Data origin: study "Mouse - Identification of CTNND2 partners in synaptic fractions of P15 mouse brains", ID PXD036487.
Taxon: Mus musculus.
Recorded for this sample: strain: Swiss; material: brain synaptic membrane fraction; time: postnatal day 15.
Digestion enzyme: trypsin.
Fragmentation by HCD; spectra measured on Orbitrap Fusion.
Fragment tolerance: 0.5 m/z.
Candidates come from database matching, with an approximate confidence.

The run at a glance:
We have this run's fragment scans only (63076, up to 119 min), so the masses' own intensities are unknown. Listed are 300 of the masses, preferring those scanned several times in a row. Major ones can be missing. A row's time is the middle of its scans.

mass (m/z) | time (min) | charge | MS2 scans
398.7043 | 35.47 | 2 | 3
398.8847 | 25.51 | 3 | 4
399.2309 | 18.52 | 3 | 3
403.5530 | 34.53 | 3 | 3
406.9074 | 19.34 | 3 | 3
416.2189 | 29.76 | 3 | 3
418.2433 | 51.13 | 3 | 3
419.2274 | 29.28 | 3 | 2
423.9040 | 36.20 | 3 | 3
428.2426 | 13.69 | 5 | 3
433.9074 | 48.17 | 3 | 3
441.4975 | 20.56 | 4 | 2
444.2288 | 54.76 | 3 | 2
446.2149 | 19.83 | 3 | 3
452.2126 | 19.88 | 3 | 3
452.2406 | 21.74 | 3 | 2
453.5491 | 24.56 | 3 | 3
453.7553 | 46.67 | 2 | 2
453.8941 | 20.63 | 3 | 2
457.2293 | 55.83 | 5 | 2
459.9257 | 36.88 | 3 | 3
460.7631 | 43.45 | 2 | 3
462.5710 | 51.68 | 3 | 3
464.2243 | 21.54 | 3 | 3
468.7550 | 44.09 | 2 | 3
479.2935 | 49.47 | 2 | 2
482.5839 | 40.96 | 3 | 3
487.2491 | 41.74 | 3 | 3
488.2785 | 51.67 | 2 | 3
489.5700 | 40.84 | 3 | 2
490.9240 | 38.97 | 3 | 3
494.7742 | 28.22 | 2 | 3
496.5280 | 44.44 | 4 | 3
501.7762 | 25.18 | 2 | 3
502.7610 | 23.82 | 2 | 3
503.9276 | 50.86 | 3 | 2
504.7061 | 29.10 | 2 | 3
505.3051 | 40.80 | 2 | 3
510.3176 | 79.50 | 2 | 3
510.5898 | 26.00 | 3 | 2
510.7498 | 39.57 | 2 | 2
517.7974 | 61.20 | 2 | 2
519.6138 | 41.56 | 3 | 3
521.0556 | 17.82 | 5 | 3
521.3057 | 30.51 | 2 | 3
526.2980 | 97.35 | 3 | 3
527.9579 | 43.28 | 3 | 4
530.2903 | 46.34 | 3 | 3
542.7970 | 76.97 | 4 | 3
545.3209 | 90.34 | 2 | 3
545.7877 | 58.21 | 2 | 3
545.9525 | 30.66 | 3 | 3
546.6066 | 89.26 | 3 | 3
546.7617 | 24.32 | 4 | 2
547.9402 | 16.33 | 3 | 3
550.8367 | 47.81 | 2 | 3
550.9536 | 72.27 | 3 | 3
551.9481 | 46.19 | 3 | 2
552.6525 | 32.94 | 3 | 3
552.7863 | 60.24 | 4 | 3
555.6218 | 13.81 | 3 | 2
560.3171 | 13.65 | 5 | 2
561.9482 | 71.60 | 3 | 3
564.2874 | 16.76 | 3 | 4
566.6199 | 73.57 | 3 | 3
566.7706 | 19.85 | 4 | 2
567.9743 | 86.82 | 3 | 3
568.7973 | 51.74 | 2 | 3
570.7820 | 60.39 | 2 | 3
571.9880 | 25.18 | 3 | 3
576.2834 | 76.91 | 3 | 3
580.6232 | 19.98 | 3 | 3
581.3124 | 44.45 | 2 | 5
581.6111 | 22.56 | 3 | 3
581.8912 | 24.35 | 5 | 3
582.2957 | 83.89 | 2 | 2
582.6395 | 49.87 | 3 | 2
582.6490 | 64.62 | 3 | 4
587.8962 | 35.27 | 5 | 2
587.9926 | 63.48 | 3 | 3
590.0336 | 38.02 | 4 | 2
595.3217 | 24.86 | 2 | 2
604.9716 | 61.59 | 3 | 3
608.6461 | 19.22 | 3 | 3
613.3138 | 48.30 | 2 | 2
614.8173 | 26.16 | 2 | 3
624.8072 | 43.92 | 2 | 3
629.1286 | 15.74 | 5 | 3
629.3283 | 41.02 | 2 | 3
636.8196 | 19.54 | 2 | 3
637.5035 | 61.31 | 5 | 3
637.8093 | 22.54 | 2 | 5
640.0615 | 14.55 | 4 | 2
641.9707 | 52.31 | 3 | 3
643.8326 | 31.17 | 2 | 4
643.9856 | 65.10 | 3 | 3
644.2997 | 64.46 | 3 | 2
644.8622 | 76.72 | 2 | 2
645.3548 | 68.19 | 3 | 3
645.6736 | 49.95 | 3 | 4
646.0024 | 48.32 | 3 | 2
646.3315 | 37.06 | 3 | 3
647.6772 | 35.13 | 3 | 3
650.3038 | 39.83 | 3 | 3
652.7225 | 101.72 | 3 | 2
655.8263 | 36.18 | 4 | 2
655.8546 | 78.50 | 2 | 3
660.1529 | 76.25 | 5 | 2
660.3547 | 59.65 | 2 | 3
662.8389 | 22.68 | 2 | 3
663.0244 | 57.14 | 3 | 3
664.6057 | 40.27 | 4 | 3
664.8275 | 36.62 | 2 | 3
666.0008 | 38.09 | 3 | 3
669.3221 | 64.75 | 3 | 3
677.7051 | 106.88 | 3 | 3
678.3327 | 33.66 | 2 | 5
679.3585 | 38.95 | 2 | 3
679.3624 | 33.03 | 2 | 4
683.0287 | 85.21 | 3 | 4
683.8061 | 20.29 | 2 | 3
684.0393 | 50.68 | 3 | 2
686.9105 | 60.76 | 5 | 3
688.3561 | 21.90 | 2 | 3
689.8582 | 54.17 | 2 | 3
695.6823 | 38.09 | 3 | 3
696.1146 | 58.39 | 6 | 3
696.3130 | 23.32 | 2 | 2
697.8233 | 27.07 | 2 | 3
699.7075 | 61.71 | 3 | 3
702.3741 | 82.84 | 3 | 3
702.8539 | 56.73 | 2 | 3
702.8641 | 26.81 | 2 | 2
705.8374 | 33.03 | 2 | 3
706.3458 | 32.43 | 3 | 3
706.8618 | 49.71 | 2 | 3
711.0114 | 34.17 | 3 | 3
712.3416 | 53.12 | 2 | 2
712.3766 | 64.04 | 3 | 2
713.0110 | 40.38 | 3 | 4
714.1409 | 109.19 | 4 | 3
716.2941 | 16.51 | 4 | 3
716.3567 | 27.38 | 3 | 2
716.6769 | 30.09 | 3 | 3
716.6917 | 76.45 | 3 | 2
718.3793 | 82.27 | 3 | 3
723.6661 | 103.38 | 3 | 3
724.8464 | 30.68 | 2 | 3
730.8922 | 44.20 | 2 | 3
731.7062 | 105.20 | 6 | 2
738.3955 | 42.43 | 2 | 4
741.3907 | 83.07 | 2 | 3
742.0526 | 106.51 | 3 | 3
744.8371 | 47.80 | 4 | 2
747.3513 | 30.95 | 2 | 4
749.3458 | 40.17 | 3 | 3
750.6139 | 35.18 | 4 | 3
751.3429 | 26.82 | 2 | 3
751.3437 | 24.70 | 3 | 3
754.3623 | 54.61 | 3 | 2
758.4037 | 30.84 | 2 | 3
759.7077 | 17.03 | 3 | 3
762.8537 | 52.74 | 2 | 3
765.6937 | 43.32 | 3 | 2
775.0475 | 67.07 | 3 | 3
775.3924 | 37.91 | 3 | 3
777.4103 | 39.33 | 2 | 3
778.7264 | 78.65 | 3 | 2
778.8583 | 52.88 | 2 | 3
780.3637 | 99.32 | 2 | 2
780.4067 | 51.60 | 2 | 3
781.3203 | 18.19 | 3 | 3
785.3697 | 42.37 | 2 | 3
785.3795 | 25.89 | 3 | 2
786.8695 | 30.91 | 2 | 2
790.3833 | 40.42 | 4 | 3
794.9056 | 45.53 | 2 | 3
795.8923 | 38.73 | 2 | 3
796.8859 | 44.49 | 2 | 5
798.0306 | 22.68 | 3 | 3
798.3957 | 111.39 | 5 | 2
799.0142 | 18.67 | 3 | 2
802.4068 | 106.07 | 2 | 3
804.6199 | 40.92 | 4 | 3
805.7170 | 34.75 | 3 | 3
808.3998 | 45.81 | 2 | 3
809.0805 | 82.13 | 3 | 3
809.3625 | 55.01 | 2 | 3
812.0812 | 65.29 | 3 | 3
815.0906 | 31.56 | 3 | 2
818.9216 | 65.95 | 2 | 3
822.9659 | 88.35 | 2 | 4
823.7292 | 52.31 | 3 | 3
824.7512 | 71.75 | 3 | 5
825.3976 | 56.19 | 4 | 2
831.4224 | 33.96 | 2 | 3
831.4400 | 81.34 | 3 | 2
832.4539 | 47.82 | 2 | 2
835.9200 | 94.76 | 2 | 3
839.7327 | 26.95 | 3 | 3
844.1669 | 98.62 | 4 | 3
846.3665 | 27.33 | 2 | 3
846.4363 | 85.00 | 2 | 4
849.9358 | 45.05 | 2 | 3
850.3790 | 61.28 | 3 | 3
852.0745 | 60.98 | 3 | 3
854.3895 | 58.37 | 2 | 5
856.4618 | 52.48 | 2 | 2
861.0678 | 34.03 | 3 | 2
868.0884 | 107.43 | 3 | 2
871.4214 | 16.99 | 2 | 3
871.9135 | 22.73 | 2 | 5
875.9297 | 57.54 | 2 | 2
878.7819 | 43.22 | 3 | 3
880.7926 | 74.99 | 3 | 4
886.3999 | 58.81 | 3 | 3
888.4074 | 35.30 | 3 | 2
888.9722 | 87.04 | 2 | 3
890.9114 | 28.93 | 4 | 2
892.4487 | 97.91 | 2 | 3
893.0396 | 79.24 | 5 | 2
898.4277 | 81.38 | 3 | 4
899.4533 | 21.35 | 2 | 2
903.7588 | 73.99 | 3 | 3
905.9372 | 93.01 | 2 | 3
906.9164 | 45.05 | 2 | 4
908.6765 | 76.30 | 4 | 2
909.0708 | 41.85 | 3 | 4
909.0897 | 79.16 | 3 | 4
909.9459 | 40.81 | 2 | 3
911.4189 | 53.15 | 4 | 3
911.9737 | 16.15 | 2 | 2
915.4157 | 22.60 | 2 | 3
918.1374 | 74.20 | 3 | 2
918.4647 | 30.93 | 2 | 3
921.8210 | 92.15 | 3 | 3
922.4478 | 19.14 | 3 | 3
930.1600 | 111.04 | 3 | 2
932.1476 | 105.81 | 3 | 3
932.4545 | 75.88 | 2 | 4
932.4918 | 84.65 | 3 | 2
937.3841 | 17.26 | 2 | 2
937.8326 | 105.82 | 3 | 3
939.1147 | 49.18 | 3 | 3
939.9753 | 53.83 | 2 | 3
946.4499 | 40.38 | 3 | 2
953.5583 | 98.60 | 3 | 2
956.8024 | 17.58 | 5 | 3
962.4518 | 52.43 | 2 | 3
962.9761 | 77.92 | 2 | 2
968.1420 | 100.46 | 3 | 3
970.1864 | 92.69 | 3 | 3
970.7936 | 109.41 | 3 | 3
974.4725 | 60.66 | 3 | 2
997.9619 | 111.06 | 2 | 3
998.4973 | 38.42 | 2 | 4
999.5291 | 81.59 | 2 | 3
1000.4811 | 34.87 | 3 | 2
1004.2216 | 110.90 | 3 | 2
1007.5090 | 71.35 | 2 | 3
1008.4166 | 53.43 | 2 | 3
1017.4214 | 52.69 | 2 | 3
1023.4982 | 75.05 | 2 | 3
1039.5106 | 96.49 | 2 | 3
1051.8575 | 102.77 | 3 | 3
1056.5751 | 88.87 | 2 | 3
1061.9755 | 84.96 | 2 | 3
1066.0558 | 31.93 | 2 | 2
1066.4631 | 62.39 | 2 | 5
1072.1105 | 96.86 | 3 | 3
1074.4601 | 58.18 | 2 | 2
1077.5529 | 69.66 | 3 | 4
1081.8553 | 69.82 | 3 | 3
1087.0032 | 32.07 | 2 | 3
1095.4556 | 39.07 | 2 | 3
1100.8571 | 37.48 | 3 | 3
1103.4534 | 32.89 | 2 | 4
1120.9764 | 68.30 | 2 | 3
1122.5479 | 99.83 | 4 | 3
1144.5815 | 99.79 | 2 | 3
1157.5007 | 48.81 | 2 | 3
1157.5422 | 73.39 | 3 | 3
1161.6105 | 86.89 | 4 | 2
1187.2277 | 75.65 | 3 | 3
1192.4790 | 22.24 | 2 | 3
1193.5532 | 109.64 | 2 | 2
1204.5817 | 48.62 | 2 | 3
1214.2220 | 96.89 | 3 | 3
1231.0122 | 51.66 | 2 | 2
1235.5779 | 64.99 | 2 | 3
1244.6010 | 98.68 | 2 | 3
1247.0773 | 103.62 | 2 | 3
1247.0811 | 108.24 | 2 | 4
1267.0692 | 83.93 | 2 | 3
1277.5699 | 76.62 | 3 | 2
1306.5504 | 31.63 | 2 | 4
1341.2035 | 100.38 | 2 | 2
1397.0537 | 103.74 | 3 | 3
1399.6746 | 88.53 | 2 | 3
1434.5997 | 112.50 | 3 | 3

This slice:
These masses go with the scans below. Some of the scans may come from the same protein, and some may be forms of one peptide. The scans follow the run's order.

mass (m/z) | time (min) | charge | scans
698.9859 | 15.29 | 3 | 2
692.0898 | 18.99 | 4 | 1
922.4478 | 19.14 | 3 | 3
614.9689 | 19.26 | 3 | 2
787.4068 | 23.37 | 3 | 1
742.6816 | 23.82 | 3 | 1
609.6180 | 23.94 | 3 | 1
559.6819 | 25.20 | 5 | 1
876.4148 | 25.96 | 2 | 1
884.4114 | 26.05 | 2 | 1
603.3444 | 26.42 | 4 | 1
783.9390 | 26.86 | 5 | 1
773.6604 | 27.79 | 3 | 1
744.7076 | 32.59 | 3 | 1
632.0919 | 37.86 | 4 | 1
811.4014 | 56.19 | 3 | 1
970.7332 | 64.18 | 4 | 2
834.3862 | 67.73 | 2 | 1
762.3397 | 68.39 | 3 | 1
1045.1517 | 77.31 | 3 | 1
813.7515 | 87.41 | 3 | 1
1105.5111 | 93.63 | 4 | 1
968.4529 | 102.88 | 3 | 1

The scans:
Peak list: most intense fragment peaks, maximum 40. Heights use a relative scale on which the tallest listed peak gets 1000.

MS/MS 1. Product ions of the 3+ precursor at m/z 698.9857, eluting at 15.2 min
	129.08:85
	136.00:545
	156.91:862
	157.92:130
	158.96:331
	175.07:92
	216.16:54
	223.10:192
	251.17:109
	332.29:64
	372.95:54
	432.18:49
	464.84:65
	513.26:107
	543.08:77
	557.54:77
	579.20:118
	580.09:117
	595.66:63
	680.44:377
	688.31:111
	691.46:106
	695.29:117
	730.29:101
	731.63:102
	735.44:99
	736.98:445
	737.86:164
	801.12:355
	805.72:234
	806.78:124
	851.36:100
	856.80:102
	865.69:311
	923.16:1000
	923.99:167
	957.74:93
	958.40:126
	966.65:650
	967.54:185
Ion assignments: 136.00 [immonium Y], 175.07 [y1], 223.10 [a2], 251.17 [b2], 543.08 [y9-NH3++], 680.44 [y12++], 730.29 [y6], 731.63 [b13++], 736.98 [y13++], 801.12 [y14++], 865.69 [y15++], 923.16 [y16++], 966.65 [y17++]
Sequence: YSDEQLNSGRQSPSQNER
Posterior probability: 0.99

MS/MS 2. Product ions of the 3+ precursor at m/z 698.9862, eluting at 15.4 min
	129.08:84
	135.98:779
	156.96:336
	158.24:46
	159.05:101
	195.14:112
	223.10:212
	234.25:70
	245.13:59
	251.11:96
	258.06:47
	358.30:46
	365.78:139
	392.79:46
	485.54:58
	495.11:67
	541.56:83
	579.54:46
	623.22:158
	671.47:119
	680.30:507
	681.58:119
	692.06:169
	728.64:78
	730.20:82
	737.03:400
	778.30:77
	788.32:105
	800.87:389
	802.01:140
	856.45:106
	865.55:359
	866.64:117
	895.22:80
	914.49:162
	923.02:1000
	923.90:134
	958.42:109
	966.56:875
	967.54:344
Same precursor as scan 1 and at about the same time. The peaks in common include scan 1's b2, y6, y12++, y13++, y14++, y15++, y16++ and y17++.
Ion assignments: 135.98 [immonium Y], 156.96 [y1-H2O], 158.24 [y1-NH3], 223.10 [a2], 251.11 [b2], 365.78 [y6++], 495.11 [b4], 623.22 [b5 or y11++], 671.47 [y12-H2O++], 680.30 [y12++], 730.20 [y6], 737.03 [y13++], 800.87 [y14++], 856.45 [y15-H2O++], 865.55 [y15++], 923.02 [y16++], 966.56 [y17++]
Sequence: YSDEQLNSGRQSPSQNER
Posterior probability: 0.90

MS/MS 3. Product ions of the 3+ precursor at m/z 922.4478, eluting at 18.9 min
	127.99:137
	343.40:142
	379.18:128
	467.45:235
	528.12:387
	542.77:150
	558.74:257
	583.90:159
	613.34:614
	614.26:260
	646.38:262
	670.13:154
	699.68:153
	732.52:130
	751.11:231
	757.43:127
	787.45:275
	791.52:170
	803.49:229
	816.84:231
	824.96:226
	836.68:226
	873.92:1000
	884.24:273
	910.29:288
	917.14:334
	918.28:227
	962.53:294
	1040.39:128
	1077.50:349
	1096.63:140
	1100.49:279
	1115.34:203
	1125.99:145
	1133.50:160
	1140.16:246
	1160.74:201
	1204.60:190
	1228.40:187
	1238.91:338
Ion assignments: 613.34 [y6], 614.26 [y6 isotope], 699.68 [y14++], 787.45 [b8-NH3], 873.92 [b26+++], 1077.50 [b21++], 1125.99 [b22++], 1238.91 [y24++]
Sequence: NSSAQSTKPEHLSPSSENTAVPPSNAK
Posterior probability: 0.90

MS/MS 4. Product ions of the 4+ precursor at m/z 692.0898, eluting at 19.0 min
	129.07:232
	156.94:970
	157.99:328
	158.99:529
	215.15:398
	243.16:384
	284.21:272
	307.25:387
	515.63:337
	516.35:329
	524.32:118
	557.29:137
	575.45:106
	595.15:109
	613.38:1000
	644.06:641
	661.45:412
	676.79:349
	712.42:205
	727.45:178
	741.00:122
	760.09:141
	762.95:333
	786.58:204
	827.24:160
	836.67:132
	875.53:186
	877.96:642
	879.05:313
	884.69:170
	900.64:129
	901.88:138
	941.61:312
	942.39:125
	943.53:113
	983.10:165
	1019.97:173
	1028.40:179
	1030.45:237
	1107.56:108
Ion assignments: 129.07 [y1-H2O], 307.25 [y6++], 516.35 [y5], 557.29 [b6-H2O], 575.45 [b11-H2O++ or b6], 613.38 [y6], 712.42 [y7], 760.09 [y22+++], 875.53 [b17-H2O++], 884.69 [b17++ or y26+++], 941.61 [b18++], 983.10 [b19-H2O++], 1030.45 [b10]
Sequence: NSSAQSTKPEHLSPSSENTAVPPSNAK
Posterior probability: 0.90

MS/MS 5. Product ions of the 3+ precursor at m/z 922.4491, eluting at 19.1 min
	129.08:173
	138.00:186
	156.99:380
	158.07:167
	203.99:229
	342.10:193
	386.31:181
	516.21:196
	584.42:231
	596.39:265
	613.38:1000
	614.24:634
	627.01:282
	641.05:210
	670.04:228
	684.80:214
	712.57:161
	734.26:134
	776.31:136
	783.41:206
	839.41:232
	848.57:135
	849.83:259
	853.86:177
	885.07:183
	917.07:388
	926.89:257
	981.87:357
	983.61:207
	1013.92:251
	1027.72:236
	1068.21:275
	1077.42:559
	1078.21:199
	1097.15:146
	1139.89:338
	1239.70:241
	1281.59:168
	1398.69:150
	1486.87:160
Same neutral mass as scan 4, at another charge and at about the same time. The peaks in common include scan 4's y5, y6 and y7.
Ion assignments: 129.08 [y1-H2O], 342.10 [b4-H2O], 516.21 [y5], 584.42 [b11++], 596.39 [y6-NH3], 613.38 [y6], 641.05 [b12++], 684.80 [b13++], 712.57 [y7], 776.31 [b15++ or a8], 783.41 [y8], 981.87 [y19++], 1027.72 [b20++], 1068.21 [b21-H2O++], 1077.42 [b21++], 1139.89 [y22++], 1398.69 [y14]
Sequence: NSSAQSTKPEHLSPSSENTAVPPSNAK
Posterior probability: 0.90

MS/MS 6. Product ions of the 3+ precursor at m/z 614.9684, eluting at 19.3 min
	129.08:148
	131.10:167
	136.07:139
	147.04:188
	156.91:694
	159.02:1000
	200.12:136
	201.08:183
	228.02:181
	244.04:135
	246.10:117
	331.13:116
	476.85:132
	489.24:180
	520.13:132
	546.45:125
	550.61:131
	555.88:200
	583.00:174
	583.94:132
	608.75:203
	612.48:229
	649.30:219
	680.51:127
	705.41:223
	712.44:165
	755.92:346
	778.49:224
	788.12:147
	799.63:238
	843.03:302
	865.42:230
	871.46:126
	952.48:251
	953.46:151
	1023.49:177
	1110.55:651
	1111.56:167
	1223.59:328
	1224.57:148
Ion assignments: 129.08 [y1-H2O], 131.10 [a2], 147.04 [y1], 159.02 [b2], 200.12 [y2-H2O], 201.08 [y2-NH3], 228.02 [b3-H2O], 246.10 [b3], 476.85 [y9++], 555.88 [y11++], 612.48 [y12++], 649.30 [y6], 705.41 [a8], 712.44 [y14++], 755.92 [y15++], 778.49 [y7], 799.63 [y16++], 843.03 [y17++], 865.42 [y8], 871.46 [y18++], 952.48 [y9], 953.46 [y9 isotope], 1023.49 [y10], 1110.55 [y11], 1111.56 [y11 isotope], 1223.59 [y12], 1224.57 [y12 isotope]
Sequence: TGSSSSILSASSESSEKAK
Posterior probability: 0.99

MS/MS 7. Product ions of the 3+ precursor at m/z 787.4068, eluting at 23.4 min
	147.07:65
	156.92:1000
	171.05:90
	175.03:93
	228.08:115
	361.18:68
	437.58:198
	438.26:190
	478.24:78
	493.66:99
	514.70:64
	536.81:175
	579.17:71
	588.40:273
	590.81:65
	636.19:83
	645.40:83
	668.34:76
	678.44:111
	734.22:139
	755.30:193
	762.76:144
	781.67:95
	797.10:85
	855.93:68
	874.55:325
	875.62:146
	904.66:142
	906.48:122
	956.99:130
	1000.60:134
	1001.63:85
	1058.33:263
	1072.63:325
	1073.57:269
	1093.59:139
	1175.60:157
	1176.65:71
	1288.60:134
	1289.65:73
Ion assignments: 175.03 [b2], 228.08 [b3-H2O], 361.18 [b4], 536.81 [y10++], 579.17 [b12-H2O++], 588.40 [b12++], 636.19 [b7], 678.44 [y6], 781.67 [p-H2O+++], 874.55 [y8], 875.62 [y8 isotope], 906.48 [y17++], 956.99 [y18++], 1000.60 [y19++], 1058.33 [y20++], 1072.63 [y10], 1073.57 [y10 isotope], 1093.59 [y21++], 1175.60 [b12], 1176.65 [b12 isotope], 1288.60 [b13], 1289.65 [b13 isotope]
Sequence: SSADSTSARPSQIPTPVSTNTKK
Posterior probability: 0.99

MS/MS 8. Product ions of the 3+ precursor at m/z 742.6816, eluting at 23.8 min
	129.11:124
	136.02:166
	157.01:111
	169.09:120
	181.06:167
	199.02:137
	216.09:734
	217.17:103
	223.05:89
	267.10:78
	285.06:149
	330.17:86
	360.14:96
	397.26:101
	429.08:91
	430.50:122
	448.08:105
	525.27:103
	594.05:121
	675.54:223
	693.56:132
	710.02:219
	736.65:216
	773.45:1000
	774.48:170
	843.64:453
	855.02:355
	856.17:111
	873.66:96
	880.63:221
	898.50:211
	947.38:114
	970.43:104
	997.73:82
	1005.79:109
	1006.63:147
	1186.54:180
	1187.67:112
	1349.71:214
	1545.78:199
Ion assignments: 129.11 [y1-H2O], 136.02 [immonium Y], 199.02 [b2-NH3 or y3++], 216.09 [b2], 330.17 [b3], 397.26 [y3], 429.08 [y7++], 525.27 [y4], 594.05 [y10++], 675.54 [y11++], 773.45 [y13++], 855.02 [y14++], 898.50 [y15++], 970.43 [y8], 1005.79 [y17++], 1186.54 [y10], 1187.67 [y10 isotope], 1349.71 [y11], 1545.78 [y13]
Sequence: SQNTSYPVYSENTDDKHLK
Posterior probability: 0.99

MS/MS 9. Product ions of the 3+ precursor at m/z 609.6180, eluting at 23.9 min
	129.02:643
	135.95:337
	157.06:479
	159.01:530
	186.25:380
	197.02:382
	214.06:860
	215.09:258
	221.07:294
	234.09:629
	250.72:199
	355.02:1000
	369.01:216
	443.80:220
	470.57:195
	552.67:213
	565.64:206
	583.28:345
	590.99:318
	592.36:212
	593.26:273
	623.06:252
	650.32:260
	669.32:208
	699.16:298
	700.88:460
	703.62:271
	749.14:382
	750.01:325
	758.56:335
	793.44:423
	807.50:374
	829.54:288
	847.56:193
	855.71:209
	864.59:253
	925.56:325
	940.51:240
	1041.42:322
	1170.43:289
Ion assignments: 129.02 [y1-H2O], 197.02 [b2-NH3], 214.06 [b2], 234.09 [y2], 470.57 [y8++], 552.67 [b10-H2O++ or b10-NH3++], 650.32 [y11++], 700.88 [y12++], 793.44 [y7], 807.50 [y14++], 864.59 [y15++], 940.51 [y8], 1041.42 [y9], 1170.43 [y10]
Sequence: VNVNTEETFSDNKDSK
Posterior probability: 0.99

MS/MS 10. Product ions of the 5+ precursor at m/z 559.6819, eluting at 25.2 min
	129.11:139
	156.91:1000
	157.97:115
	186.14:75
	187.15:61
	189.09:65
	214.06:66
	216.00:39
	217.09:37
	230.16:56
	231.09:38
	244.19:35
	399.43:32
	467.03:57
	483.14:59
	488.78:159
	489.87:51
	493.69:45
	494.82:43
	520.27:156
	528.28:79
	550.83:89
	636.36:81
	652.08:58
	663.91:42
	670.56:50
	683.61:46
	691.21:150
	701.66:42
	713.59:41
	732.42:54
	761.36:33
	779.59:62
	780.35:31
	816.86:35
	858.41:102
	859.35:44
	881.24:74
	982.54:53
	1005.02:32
Ion assignments: 129.11 [y1-H2O], 156.91 [b3++], 186.14 [a2], 214.06 [b2], 520.27 [y14+++], 528.28 [b5], 761.36 [y7], 858.41 [y8], 859.35 [y8 isotope], 881.24 [y16++], 1005.02 [y18++]
Sequence: VNVNTEETFSDNKDSKKPSLQTNAK
Posterior probability: 0.99

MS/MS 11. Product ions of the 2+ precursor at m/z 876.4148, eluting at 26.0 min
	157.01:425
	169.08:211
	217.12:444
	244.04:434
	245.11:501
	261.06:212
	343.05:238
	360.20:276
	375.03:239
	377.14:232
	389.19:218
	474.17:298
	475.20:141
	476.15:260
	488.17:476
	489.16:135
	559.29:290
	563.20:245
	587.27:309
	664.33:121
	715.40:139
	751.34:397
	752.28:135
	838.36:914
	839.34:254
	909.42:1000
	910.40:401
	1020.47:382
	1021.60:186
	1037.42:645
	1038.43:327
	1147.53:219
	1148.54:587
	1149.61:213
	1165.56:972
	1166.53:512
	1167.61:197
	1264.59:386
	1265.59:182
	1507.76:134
Ion assignments: 217.12 [a2], 245.11 [b2], 261.06 [y2], 360.20 [b3], 389.19 [y4], 476.15 [y5], 488.17 [b4], 489.16 [b4 isotope], 559.29 [a5], 563.20 [y6], 587.27 [b5], 664.33 [y7], 715.40 [b6], 751.34 [y8], 752.28 [y8 isotope], 838.36 [y9], 839.34 [y9 isotope], 909.42 [y10], 910.40 [y10 isotope], 1020.47 [y11-NH3], 1021.60 [y11-NH3 isotope], 1037.42 [y11], 1038.43 [y11 isotope], 1147.53 [y12-H2O], 1148.54 [y12-NH3], 1149.61 [y12-NH3 isotope], 1165.56 [y12], 1166.53 [y12 isotope], 1264.59 [y13], 1265.59 [y13 isotope], 1507.76 [y15]
Sequence: IMDQVQQASSTSSGANK
Posterior probability: 0.99

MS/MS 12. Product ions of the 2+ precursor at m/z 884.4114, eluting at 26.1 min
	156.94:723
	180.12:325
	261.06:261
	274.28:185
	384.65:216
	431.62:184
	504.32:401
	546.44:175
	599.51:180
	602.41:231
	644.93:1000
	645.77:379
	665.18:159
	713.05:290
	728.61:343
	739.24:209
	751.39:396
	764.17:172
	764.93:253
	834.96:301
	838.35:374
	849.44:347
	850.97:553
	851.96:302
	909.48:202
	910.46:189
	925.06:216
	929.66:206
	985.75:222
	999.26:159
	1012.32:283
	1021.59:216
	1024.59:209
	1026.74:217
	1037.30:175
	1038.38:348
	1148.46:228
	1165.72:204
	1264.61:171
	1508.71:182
Compared with scan 11, the neutral mass is about 15.99 Da heavier. Shared peaks include scan 11's y8, y9, y10, y11, y12 and y13. Shifted by that mass: that scan's b4 to 504.32.
Ion assignments: 261.06 [b2 or y2], 504.32 [b4], 751.39 [y8], 838.35 [y9], 909.48 [y10], 999.26 [b9-H2O], 1037.30 [y11], 1148.46 [y12-NH3], 1165.72 [y12], 1264.61 [y13]
Sequence: IM(ox)DQVQQASSTSSGANK
Posterior probability: 0.90

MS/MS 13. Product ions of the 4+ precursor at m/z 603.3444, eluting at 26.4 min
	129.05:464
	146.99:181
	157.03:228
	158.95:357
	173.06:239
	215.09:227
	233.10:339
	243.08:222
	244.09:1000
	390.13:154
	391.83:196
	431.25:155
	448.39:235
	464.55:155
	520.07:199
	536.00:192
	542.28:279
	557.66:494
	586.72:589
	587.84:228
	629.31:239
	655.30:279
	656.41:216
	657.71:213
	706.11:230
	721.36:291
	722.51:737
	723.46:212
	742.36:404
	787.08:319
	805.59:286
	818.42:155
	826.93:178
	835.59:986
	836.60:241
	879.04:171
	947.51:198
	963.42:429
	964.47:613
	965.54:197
Ion assignments: -
Sequence: unknown

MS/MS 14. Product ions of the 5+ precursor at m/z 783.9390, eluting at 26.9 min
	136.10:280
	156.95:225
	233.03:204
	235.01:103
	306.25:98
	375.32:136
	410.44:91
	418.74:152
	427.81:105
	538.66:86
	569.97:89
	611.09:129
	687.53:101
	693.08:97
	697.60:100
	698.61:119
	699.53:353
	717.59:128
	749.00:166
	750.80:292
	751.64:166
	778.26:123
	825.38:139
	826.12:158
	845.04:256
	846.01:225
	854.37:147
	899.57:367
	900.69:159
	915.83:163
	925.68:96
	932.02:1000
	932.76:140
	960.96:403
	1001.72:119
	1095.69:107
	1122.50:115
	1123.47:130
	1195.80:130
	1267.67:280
Ion assignments: 136.10 [immonium Y], 306.25 [b7++], 569.97 [y12++], 611.09 [b7], 778.26 [y23+++], 826.12 [y25+++], 854.37 [b10-H2O], 899.57 [y27+++], 932.02 [y28+++], 960.96 [y29+++], 1001.72 [y20++], 1122.50 [b12], 1123.47 [y22++], 1267.67 [y13]
Sequence: HGSGSGQSSSYSPYGSGSGWSSSRGPYESGSGHSSGLGHR at M+1
Posterior probability: 0.30

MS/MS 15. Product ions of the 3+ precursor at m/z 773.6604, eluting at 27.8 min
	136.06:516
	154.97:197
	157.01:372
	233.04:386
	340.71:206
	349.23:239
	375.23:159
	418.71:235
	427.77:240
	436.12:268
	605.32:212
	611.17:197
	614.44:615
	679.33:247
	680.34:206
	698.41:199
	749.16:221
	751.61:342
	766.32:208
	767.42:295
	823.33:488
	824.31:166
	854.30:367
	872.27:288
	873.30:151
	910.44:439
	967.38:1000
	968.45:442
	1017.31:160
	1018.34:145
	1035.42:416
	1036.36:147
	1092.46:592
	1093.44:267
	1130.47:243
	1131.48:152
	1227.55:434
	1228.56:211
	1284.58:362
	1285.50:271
Ion assignments: 136.06 [immonium Y], 349.23 [y3], 436.12 [y4], 605.32 [y5-NH3 or y12-H2O++], 611.17 [b7], 614.44 [y12++], 679.33 [y6], 698.41 [b8], 749.16 [b16++], 766.32 [y7], 823.33 [y8], 824.31 [y8 isotope], 854.30 [b10-H2O], 872.27 [b10], 873.30 [b10 isotope], 910.44 [y9], 967.38 [y10], 968.45 [y10 isotope], 1035.42 [b11], 1036.36 [b11 isotope], 1092.46 [b12], 1093.44 [b12 isotope], 1130.47 [y11], 1131.48 [y11 isotope], 1227.55 [y12], 1228.56 [y12 isotope], 1284.58 [y13], 1285.50 [y13 isotope]
Sequence: HGSGSGQSSSYGPYGSGSGWSSSR
Posterior probability: 0.99

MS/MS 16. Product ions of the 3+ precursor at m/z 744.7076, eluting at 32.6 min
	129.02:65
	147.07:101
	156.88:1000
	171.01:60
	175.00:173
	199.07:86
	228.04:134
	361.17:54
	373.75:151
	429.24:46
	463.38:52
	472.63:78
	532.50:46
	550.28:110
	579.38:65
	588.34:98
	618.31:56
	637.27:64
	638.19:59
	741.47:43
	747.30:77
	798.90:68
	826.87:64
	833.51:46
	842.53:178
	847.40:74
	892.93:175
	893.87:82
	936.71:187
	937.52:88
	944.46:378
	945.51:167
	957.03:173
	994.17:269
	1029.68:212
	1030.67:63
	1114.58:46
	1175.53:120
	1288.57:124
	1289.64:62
Against scan 7, the neutral mass is about 128.10 Da lighter. Recurring here: that scan's b2, b4, b12, b12++ and b13. Moved by the same mass, divided by the ion's charge: that scan's y6 to 550.28 (y5 here), y10 to 944.46 (y9 here), y10++ to 472.63 (y9++ here), y17++ to 842.53 (y16++ here), y18++ to 892.93 (y17++ here).
Ion assignments: 129.02 [y1-H2O], 147.07 [y1], 156.88 [b2-H2O], 175.00 [b2], 228.04 [b3-H2O], 361.17 [b4], 373.75 [y7++], 463.38 [y4], 472.63 [y9++], 550.28 [y5], 579.38 [b12-H2O++], 588.34 [b12++], 637.27 [y12++], 798.90 [y15++], 842.53 [y16++], 847.40 [y8], 892.93 [y17++], 936.71 [y18++], 944.46 [y9], 945.51 [y9 isotope], 994.17 [y19++], 1029.68 [y20++], 1175.53 [b12], 1288.57 [b13], 1289.64 [b13 isotope]
Sequence: SSADSTSARPSQIPTPVSTNTK
Posterior probability: 0.99

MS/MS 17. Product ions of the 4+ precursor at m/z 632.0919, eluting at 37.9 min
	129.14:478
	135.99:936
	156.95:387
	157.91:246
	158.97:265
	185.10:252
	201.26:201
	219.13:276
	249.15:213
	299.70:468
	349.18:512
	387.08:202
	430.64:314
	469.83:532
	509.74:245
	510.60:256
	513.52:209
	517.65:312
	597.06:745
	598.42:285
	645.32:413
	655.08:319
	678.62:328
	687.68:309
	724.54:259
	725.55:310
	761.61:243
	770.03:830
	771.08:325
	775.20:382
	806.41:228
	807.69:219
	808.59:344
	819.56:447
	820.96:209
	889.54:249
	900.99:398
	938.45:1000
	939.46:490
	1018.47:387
Ion assignments: 129.14 [a1], 135.99 [immonium Y], 513.52 [b4 or y14+++], 645.32 [y6], 655.08 [y12++], 725.55 [b6], 770.03 [y14++], 819.56 [y15++], 900.99 [y16++], 938.45 [y9], 939.46 [y9 isotope]
Sequence: RKEVIVYVDDNQKPPVGEGLNR
Posterior probability: 0.90

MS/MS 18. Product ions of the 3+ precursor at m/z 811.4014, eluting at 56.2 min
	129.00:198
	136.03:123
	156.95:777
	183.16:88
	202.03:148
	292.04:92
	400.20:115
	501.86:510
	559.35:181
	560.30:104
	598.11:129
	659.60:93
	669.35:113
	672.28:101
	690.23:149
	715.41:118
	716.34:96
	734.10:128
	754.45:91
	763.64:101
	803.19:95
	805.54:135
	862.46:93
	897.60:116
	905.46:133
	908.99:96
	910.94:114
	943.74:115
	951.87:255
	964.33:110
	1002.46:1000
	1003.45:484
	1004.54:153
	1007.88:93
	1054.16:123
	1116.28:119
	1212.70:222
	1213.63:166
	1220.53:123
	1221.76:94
Ion assignments: 156.95 [y1-H2O], 202.03 [b2], 400.20 [b4-H2O], 501.86 [y9++], 559.35 [y5], 659.60 [b12++], 672.28 [y6-H2O or y18+++], 690.23 [y6], 805.54 [p-H2O+++], 905.46 [y8], 951.87 [y17++], 964.33 [b9], 1002.46 [y9], 1003.45 [y9 isotope], 1007.88 [y18++], 1116.28 [y20++], 1212.70 [y11], 1213.63 [y11 isotope], 1220.53 [b11]
Sequence: SNSEISSQMKQPLPTNMPSISR
Posterior probability: 0.90

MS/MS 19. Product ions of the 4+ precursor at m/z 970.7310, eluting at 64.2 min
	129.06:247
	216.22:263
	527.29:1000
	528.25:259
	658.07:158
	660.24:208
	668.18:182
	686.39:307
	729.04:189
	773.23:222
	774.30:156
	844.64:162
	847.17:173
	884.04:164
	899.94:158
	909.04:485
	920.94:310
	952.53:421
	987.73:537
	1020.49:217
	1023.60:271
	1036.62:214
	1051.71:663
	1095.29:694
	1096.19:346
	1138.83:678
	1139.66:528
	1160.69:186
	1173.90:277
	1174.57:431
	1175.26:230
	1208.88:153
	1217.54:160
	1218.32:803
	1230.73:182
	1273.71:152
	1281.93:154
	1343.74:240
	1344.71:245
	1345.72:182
Ion assignments: 129.06 [y1-H2O], 527.29 [y5], 528.25 [y5 isotope], 686.39 [b6], 773.23 [b7], 884.04 [y27+++], 909.04 [y17++ or b19-H2O++], 952.53 [y18++], 987.73 [y19++], 1023.60 [y20++ or b22-H2O++], 1036.62 [y32+++], 1095.29 [y22++ or b33+++], 1138.83 [y23++], 1174.57 [y24++], 1218.32 [y25++], 1230.73 [b12 or y11-NH3], 1281.93 [y26++], 1344.71 [y12], 1345.72 [y12 isotope]
Sequence: IKESDISPTGMASQSASSGAASGAESKPLIYQ(deam)MAPPVSK
Posterior probability: 0.30

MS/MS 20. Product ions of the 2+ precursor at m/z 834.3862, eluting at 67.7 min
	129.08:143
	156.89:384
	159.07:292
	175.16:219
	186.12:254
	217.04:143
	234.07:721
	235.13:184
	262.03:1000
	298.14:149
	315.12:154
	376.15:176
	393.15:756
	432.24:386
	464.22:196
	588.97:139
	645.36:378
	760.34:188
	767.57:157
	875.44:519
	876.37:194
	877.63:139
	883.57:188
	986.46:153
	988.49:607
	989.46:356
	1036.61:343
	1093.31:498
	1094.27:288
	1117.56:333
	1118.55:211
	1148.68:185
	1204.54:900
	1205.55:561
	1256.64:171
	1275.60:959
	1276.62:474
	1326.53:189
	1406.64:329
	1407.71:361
Ion assignments: 175.16 [y1], 234.07 [a2], 262.03 [b2 or y2], 376.15 [b3-NH3], 393.15 [b3], 432.24 [y4], 464.22 [b4], 645.36 [y6], 760.34 [y7], 875.44 [y8], 876.37 [y8 isotope], 988.49 [y9], 989.46 [y9 isotope], 1117.56 [y10], 1118.55 [y10 isotope], 1204.54 [y11], 1205.55 [y11 isotope], 1275.60 [y12], 1276.62 [y12 isotope], 1406.64 [y13], 1407.71 [y13 isotope]
Sequence: NFMASELDDNVGLSR
Posterior probability: 0.99

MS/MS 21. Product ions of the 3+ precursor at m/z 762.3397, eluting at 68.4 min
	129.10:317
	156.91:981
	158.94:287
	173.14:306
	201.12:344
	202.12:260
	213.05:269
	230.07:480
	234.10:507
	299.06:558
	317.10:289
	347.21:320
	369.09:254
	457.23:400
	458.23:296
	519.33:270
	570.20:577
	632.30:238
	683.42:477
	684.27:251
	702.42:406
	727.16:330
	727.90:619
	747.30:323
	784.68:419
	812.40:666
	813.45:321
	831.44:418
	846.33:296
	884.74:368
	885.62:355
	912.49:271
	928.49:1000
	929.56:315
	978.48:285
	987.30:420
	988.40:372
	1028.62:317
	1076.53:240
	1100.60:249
Ion assignments: 129.10 [y1-H2O], 213.05 [b2-NH3], 230.07 [b2], 299.06 [b3-H2O], 317.10 [b3], 519.33 [y4], 632.30 [y5], 727.16 [y12++], 747.30 [y6], 784.68 [y13++], 846.33 [y7], 884.74 [y15++], 928.49 [y16++], 1028.62 [y18++], 1076.53 [y9]
Sequence: NDSLSSLDFDDDDVDLSREK
Posterior probability: 0.99

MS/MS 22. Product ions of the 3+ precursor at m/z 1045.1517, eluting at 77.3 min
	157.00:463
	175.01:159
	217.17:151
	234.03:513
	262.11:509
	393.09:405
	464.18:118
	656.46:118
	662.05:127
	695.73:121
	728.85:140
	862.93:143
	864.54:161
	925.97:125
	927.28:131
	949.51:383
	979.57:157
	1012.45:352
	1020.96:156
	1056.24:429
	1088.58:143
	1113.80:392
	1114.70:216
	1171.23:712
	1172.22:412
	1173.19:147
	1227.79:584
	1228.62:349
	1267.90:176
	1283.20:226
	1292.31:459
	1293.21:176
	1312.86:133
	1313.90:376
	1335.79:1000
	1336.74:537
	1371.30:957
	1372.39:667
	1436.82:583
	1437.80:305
Compared with scan 20, this peptide measures about 1465.68 Da heavier. Shared peaks include that scan's b3, b4 and y1.
Ion assignments: 157.00 [y1-H2O], 175.01 [y1], 234.03 [a2], 262.11 [b2], 393.09 [b3], 464.18 [b4], 662.05 [b6-H2O], 864.54 [y16++], 949.51 [y18++], 1012.45 [b19++], 1056.24 [y20++ or b20++], 1113.80 [y21++], 1171.23 [y22++], 1227.79 [y23++], 1283.20 [y24-H2O++], 1292.31 [y24++], 1335.79 [y25++], 1371.30 [y26++], 1436.82 [y27++]
Sequence: NFMASELDDNVGLSRSETGSTISMSSLER
Posterior probability: 0.90

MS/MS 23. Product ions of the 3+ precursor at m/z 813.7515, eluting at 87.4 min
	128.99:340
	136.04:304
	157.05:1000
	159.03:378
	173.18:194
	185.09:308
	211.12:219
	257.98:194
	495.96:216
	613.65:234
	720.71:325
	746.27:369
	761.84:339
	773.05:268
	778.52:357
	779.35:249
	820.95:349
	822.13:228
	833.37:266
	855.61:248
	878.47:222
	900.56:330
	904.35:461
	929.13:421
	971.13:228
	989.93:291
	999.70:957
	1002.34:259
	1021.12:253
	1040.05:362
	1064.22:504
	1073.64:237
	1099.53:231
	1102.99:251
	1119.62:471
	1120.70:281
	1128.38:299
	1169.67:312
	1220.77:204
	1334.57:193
Ion assignments: 157.05 [a2 or y1-H2O], 185.09 [b2], 778.52 [y16++], 833.37 [y9], 878.47 [y18++], 904.35 [y10], 971.13 [y20++], 999.70 [y21++], 1064.22 [y22++], 1128.38 [y23++], 1169.67 [y12]
Sequence: AIQEGANSIVSSLHQAAAAAACLSR
Posterior probability: 0.90

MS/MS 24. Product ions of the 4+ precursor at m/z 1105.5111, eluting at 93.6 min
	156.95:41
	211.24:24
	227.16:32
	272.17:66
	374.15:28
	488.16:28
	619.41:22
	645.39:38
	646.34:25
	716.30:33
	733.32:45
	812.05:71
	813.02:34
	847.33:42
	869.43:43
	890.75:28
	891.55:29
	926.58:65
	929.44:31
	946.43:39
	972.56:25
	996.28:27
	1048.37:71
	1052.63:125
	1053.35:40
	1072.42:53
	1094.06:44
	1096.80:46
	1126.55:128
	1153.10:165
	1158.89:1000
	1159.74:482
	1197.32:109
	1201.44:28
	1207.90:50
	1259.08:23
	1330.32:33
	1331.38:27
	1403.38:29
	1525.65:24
Ion assignments: 272.17 [y2], 645.39 [y5], 812.05 [y13++], 847.33 [y14++], 929.44 [b8-NH3], 946.43 [b8], 972.56 [y16++], 1126.55 [y28+++], 1158.89 [y29+++], 1207.90 [y20++], 1330.32 [y22++], 1525.65 [y12]
Sequence: VNPEFNMNPPVMDQFNMNLDQHLAPQEHMQNLPFEPR
Posterior probability: 0.90

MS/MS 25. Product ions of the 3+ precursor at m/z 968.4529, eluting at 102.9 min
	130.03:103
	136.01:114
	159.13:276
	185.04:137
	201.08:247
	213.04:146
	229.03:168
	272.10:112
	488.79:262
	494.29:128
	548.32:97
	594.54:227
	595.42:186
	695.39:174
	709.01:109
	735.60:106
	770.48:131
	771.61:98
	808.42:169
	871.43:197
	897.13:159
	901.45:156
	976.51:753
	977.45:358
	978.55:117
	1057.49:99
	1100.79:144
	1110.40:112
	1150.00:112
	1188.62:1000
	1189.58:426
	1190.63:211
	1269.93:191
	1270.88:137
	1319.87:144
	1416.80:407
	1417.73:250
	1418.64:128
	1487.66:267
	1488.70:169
Ion assignments: 136.01 [immonium Y], 159.13 [immonium W], 272.10 [y2], 488.79 [y8++], 548.32 [y4], 695.39 [y5], 709.01 [y12++], 770.48 [b7], 808.42 [y6], 871.43 [b8], 976.51 [y8], 977.45 [y8 isotope], 1057.49 [b9], 1188.62 [y10], 1189.58 [y10 isotope], 1319.87 [y11], 1416.80 [y12], 1417.73 [y12 isotope], 1487.66 [b13], 1488.70 [b13 isotope]
Sequence: GPSRDWATWEDADPMPDPALFLYPR
Posterior probability: 0.90

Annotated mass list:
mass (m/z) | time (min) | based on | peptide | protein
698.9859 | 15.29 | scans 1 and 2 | YSDEQLNSGRQSPSQNER | Apc
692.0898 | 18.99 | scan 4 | NSSAQSTKPEHLSPSSENTAVPPSNAK | Apc
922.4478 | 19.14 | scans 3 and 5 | NSSAQSTKPEHLSPSSENTAVPPSNAK | Apc
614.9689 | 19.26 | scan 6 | TGSSSSILSASSESSEKAK | Apc
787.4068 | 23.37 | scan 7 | SSADSTSARPSQIPTPVSTNTKK | Apc
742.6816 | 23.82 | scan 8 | SQNTSYPVYSENTDDKHLK | Apc
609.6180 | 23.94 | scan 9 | VNVNTEETFSDNKDSK | Apc
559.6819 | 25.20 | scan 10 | VNVNTEETFSDNKDSKKPSLQTNAK | Apc
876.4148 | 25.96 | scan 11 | IMDQVQQASSTSSGANK | Apc
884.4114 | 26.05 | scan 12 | IM(ox)DQVQQASSTSSGANK | Apc
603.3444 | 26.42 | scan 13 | unknown | -
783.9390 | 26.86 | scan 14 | HGSGSGQSSSYSPYGSGSGWSSSRGPYESGSGHSSGLGHR at M+1 (only a guess) | HRNR of Homo sapiens, a contaminant, if the peptide is right
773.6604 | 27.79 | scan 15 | HGSGSGQSSSYGPYGSGSGWSSSR | HRNR of Homo sapiens, a contaminant
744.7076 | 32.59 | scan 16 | SSADSTSARPSQIPTPVSTNTK | Apc
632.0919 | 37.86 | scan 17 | RKEVIVYVDDNQKPPVGEGLNR | Nup98
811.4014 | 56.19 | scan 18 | SNSEISSQMKQPLPTNMPSISR | Apc
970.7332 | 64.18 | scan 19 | IKESDISPTGMASQSASSGAASGAESKPLIYQ(deam)MAPPVSK (only a guess) | Apc, if the peptide is right
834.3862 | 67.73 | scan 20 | NFMASELDDNVGLSR | Adgrb3
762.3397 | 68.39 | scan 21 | NDSLSSLDFDDDDVDLSREK | Apc
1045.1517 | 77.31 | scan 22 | NFMASELDDNVGLSRSETGSTISMSSLER | Adgrb3
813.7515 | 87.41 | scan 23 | AIQEGANSIVSSLHQAAAAAACLSR | Apc
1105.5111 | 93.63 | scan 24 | VNPEFNMNPPVMDQFNMNLDQHLAPQEHMQNLPFEPR | Adgrb3
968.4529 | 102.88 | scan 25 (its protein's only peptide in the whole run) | GPSRDWATWEDADPMPDPALFLYPR | Ccdc92b (rests on one peptide)

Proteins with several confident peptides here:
- Scans 1, 2, 3, 4, 5, 6, 7, 8, 9, 10, 11, 12, 16, 18, 21 and 23: 12 peptides of Adenomatous polyposis coli protein (Apc, Q61315). These scans cover residues 1029-1046, 1068-1086, 1199-1225, 1744-1760, 1795-1819, 1857-1876, 2102-2126, 2205-2226, 2567-2585 and 2795-2817 of its 2845 residues. Scan 19 may belong here too.
- Scans 20, 22 and 24: 3 peptides of Adhesion G protein-coupled receptor B3 (Adgrb3, Q80ZF8). These scans cover residues 1345-1381 and 1386-1414 of its 1522 residues.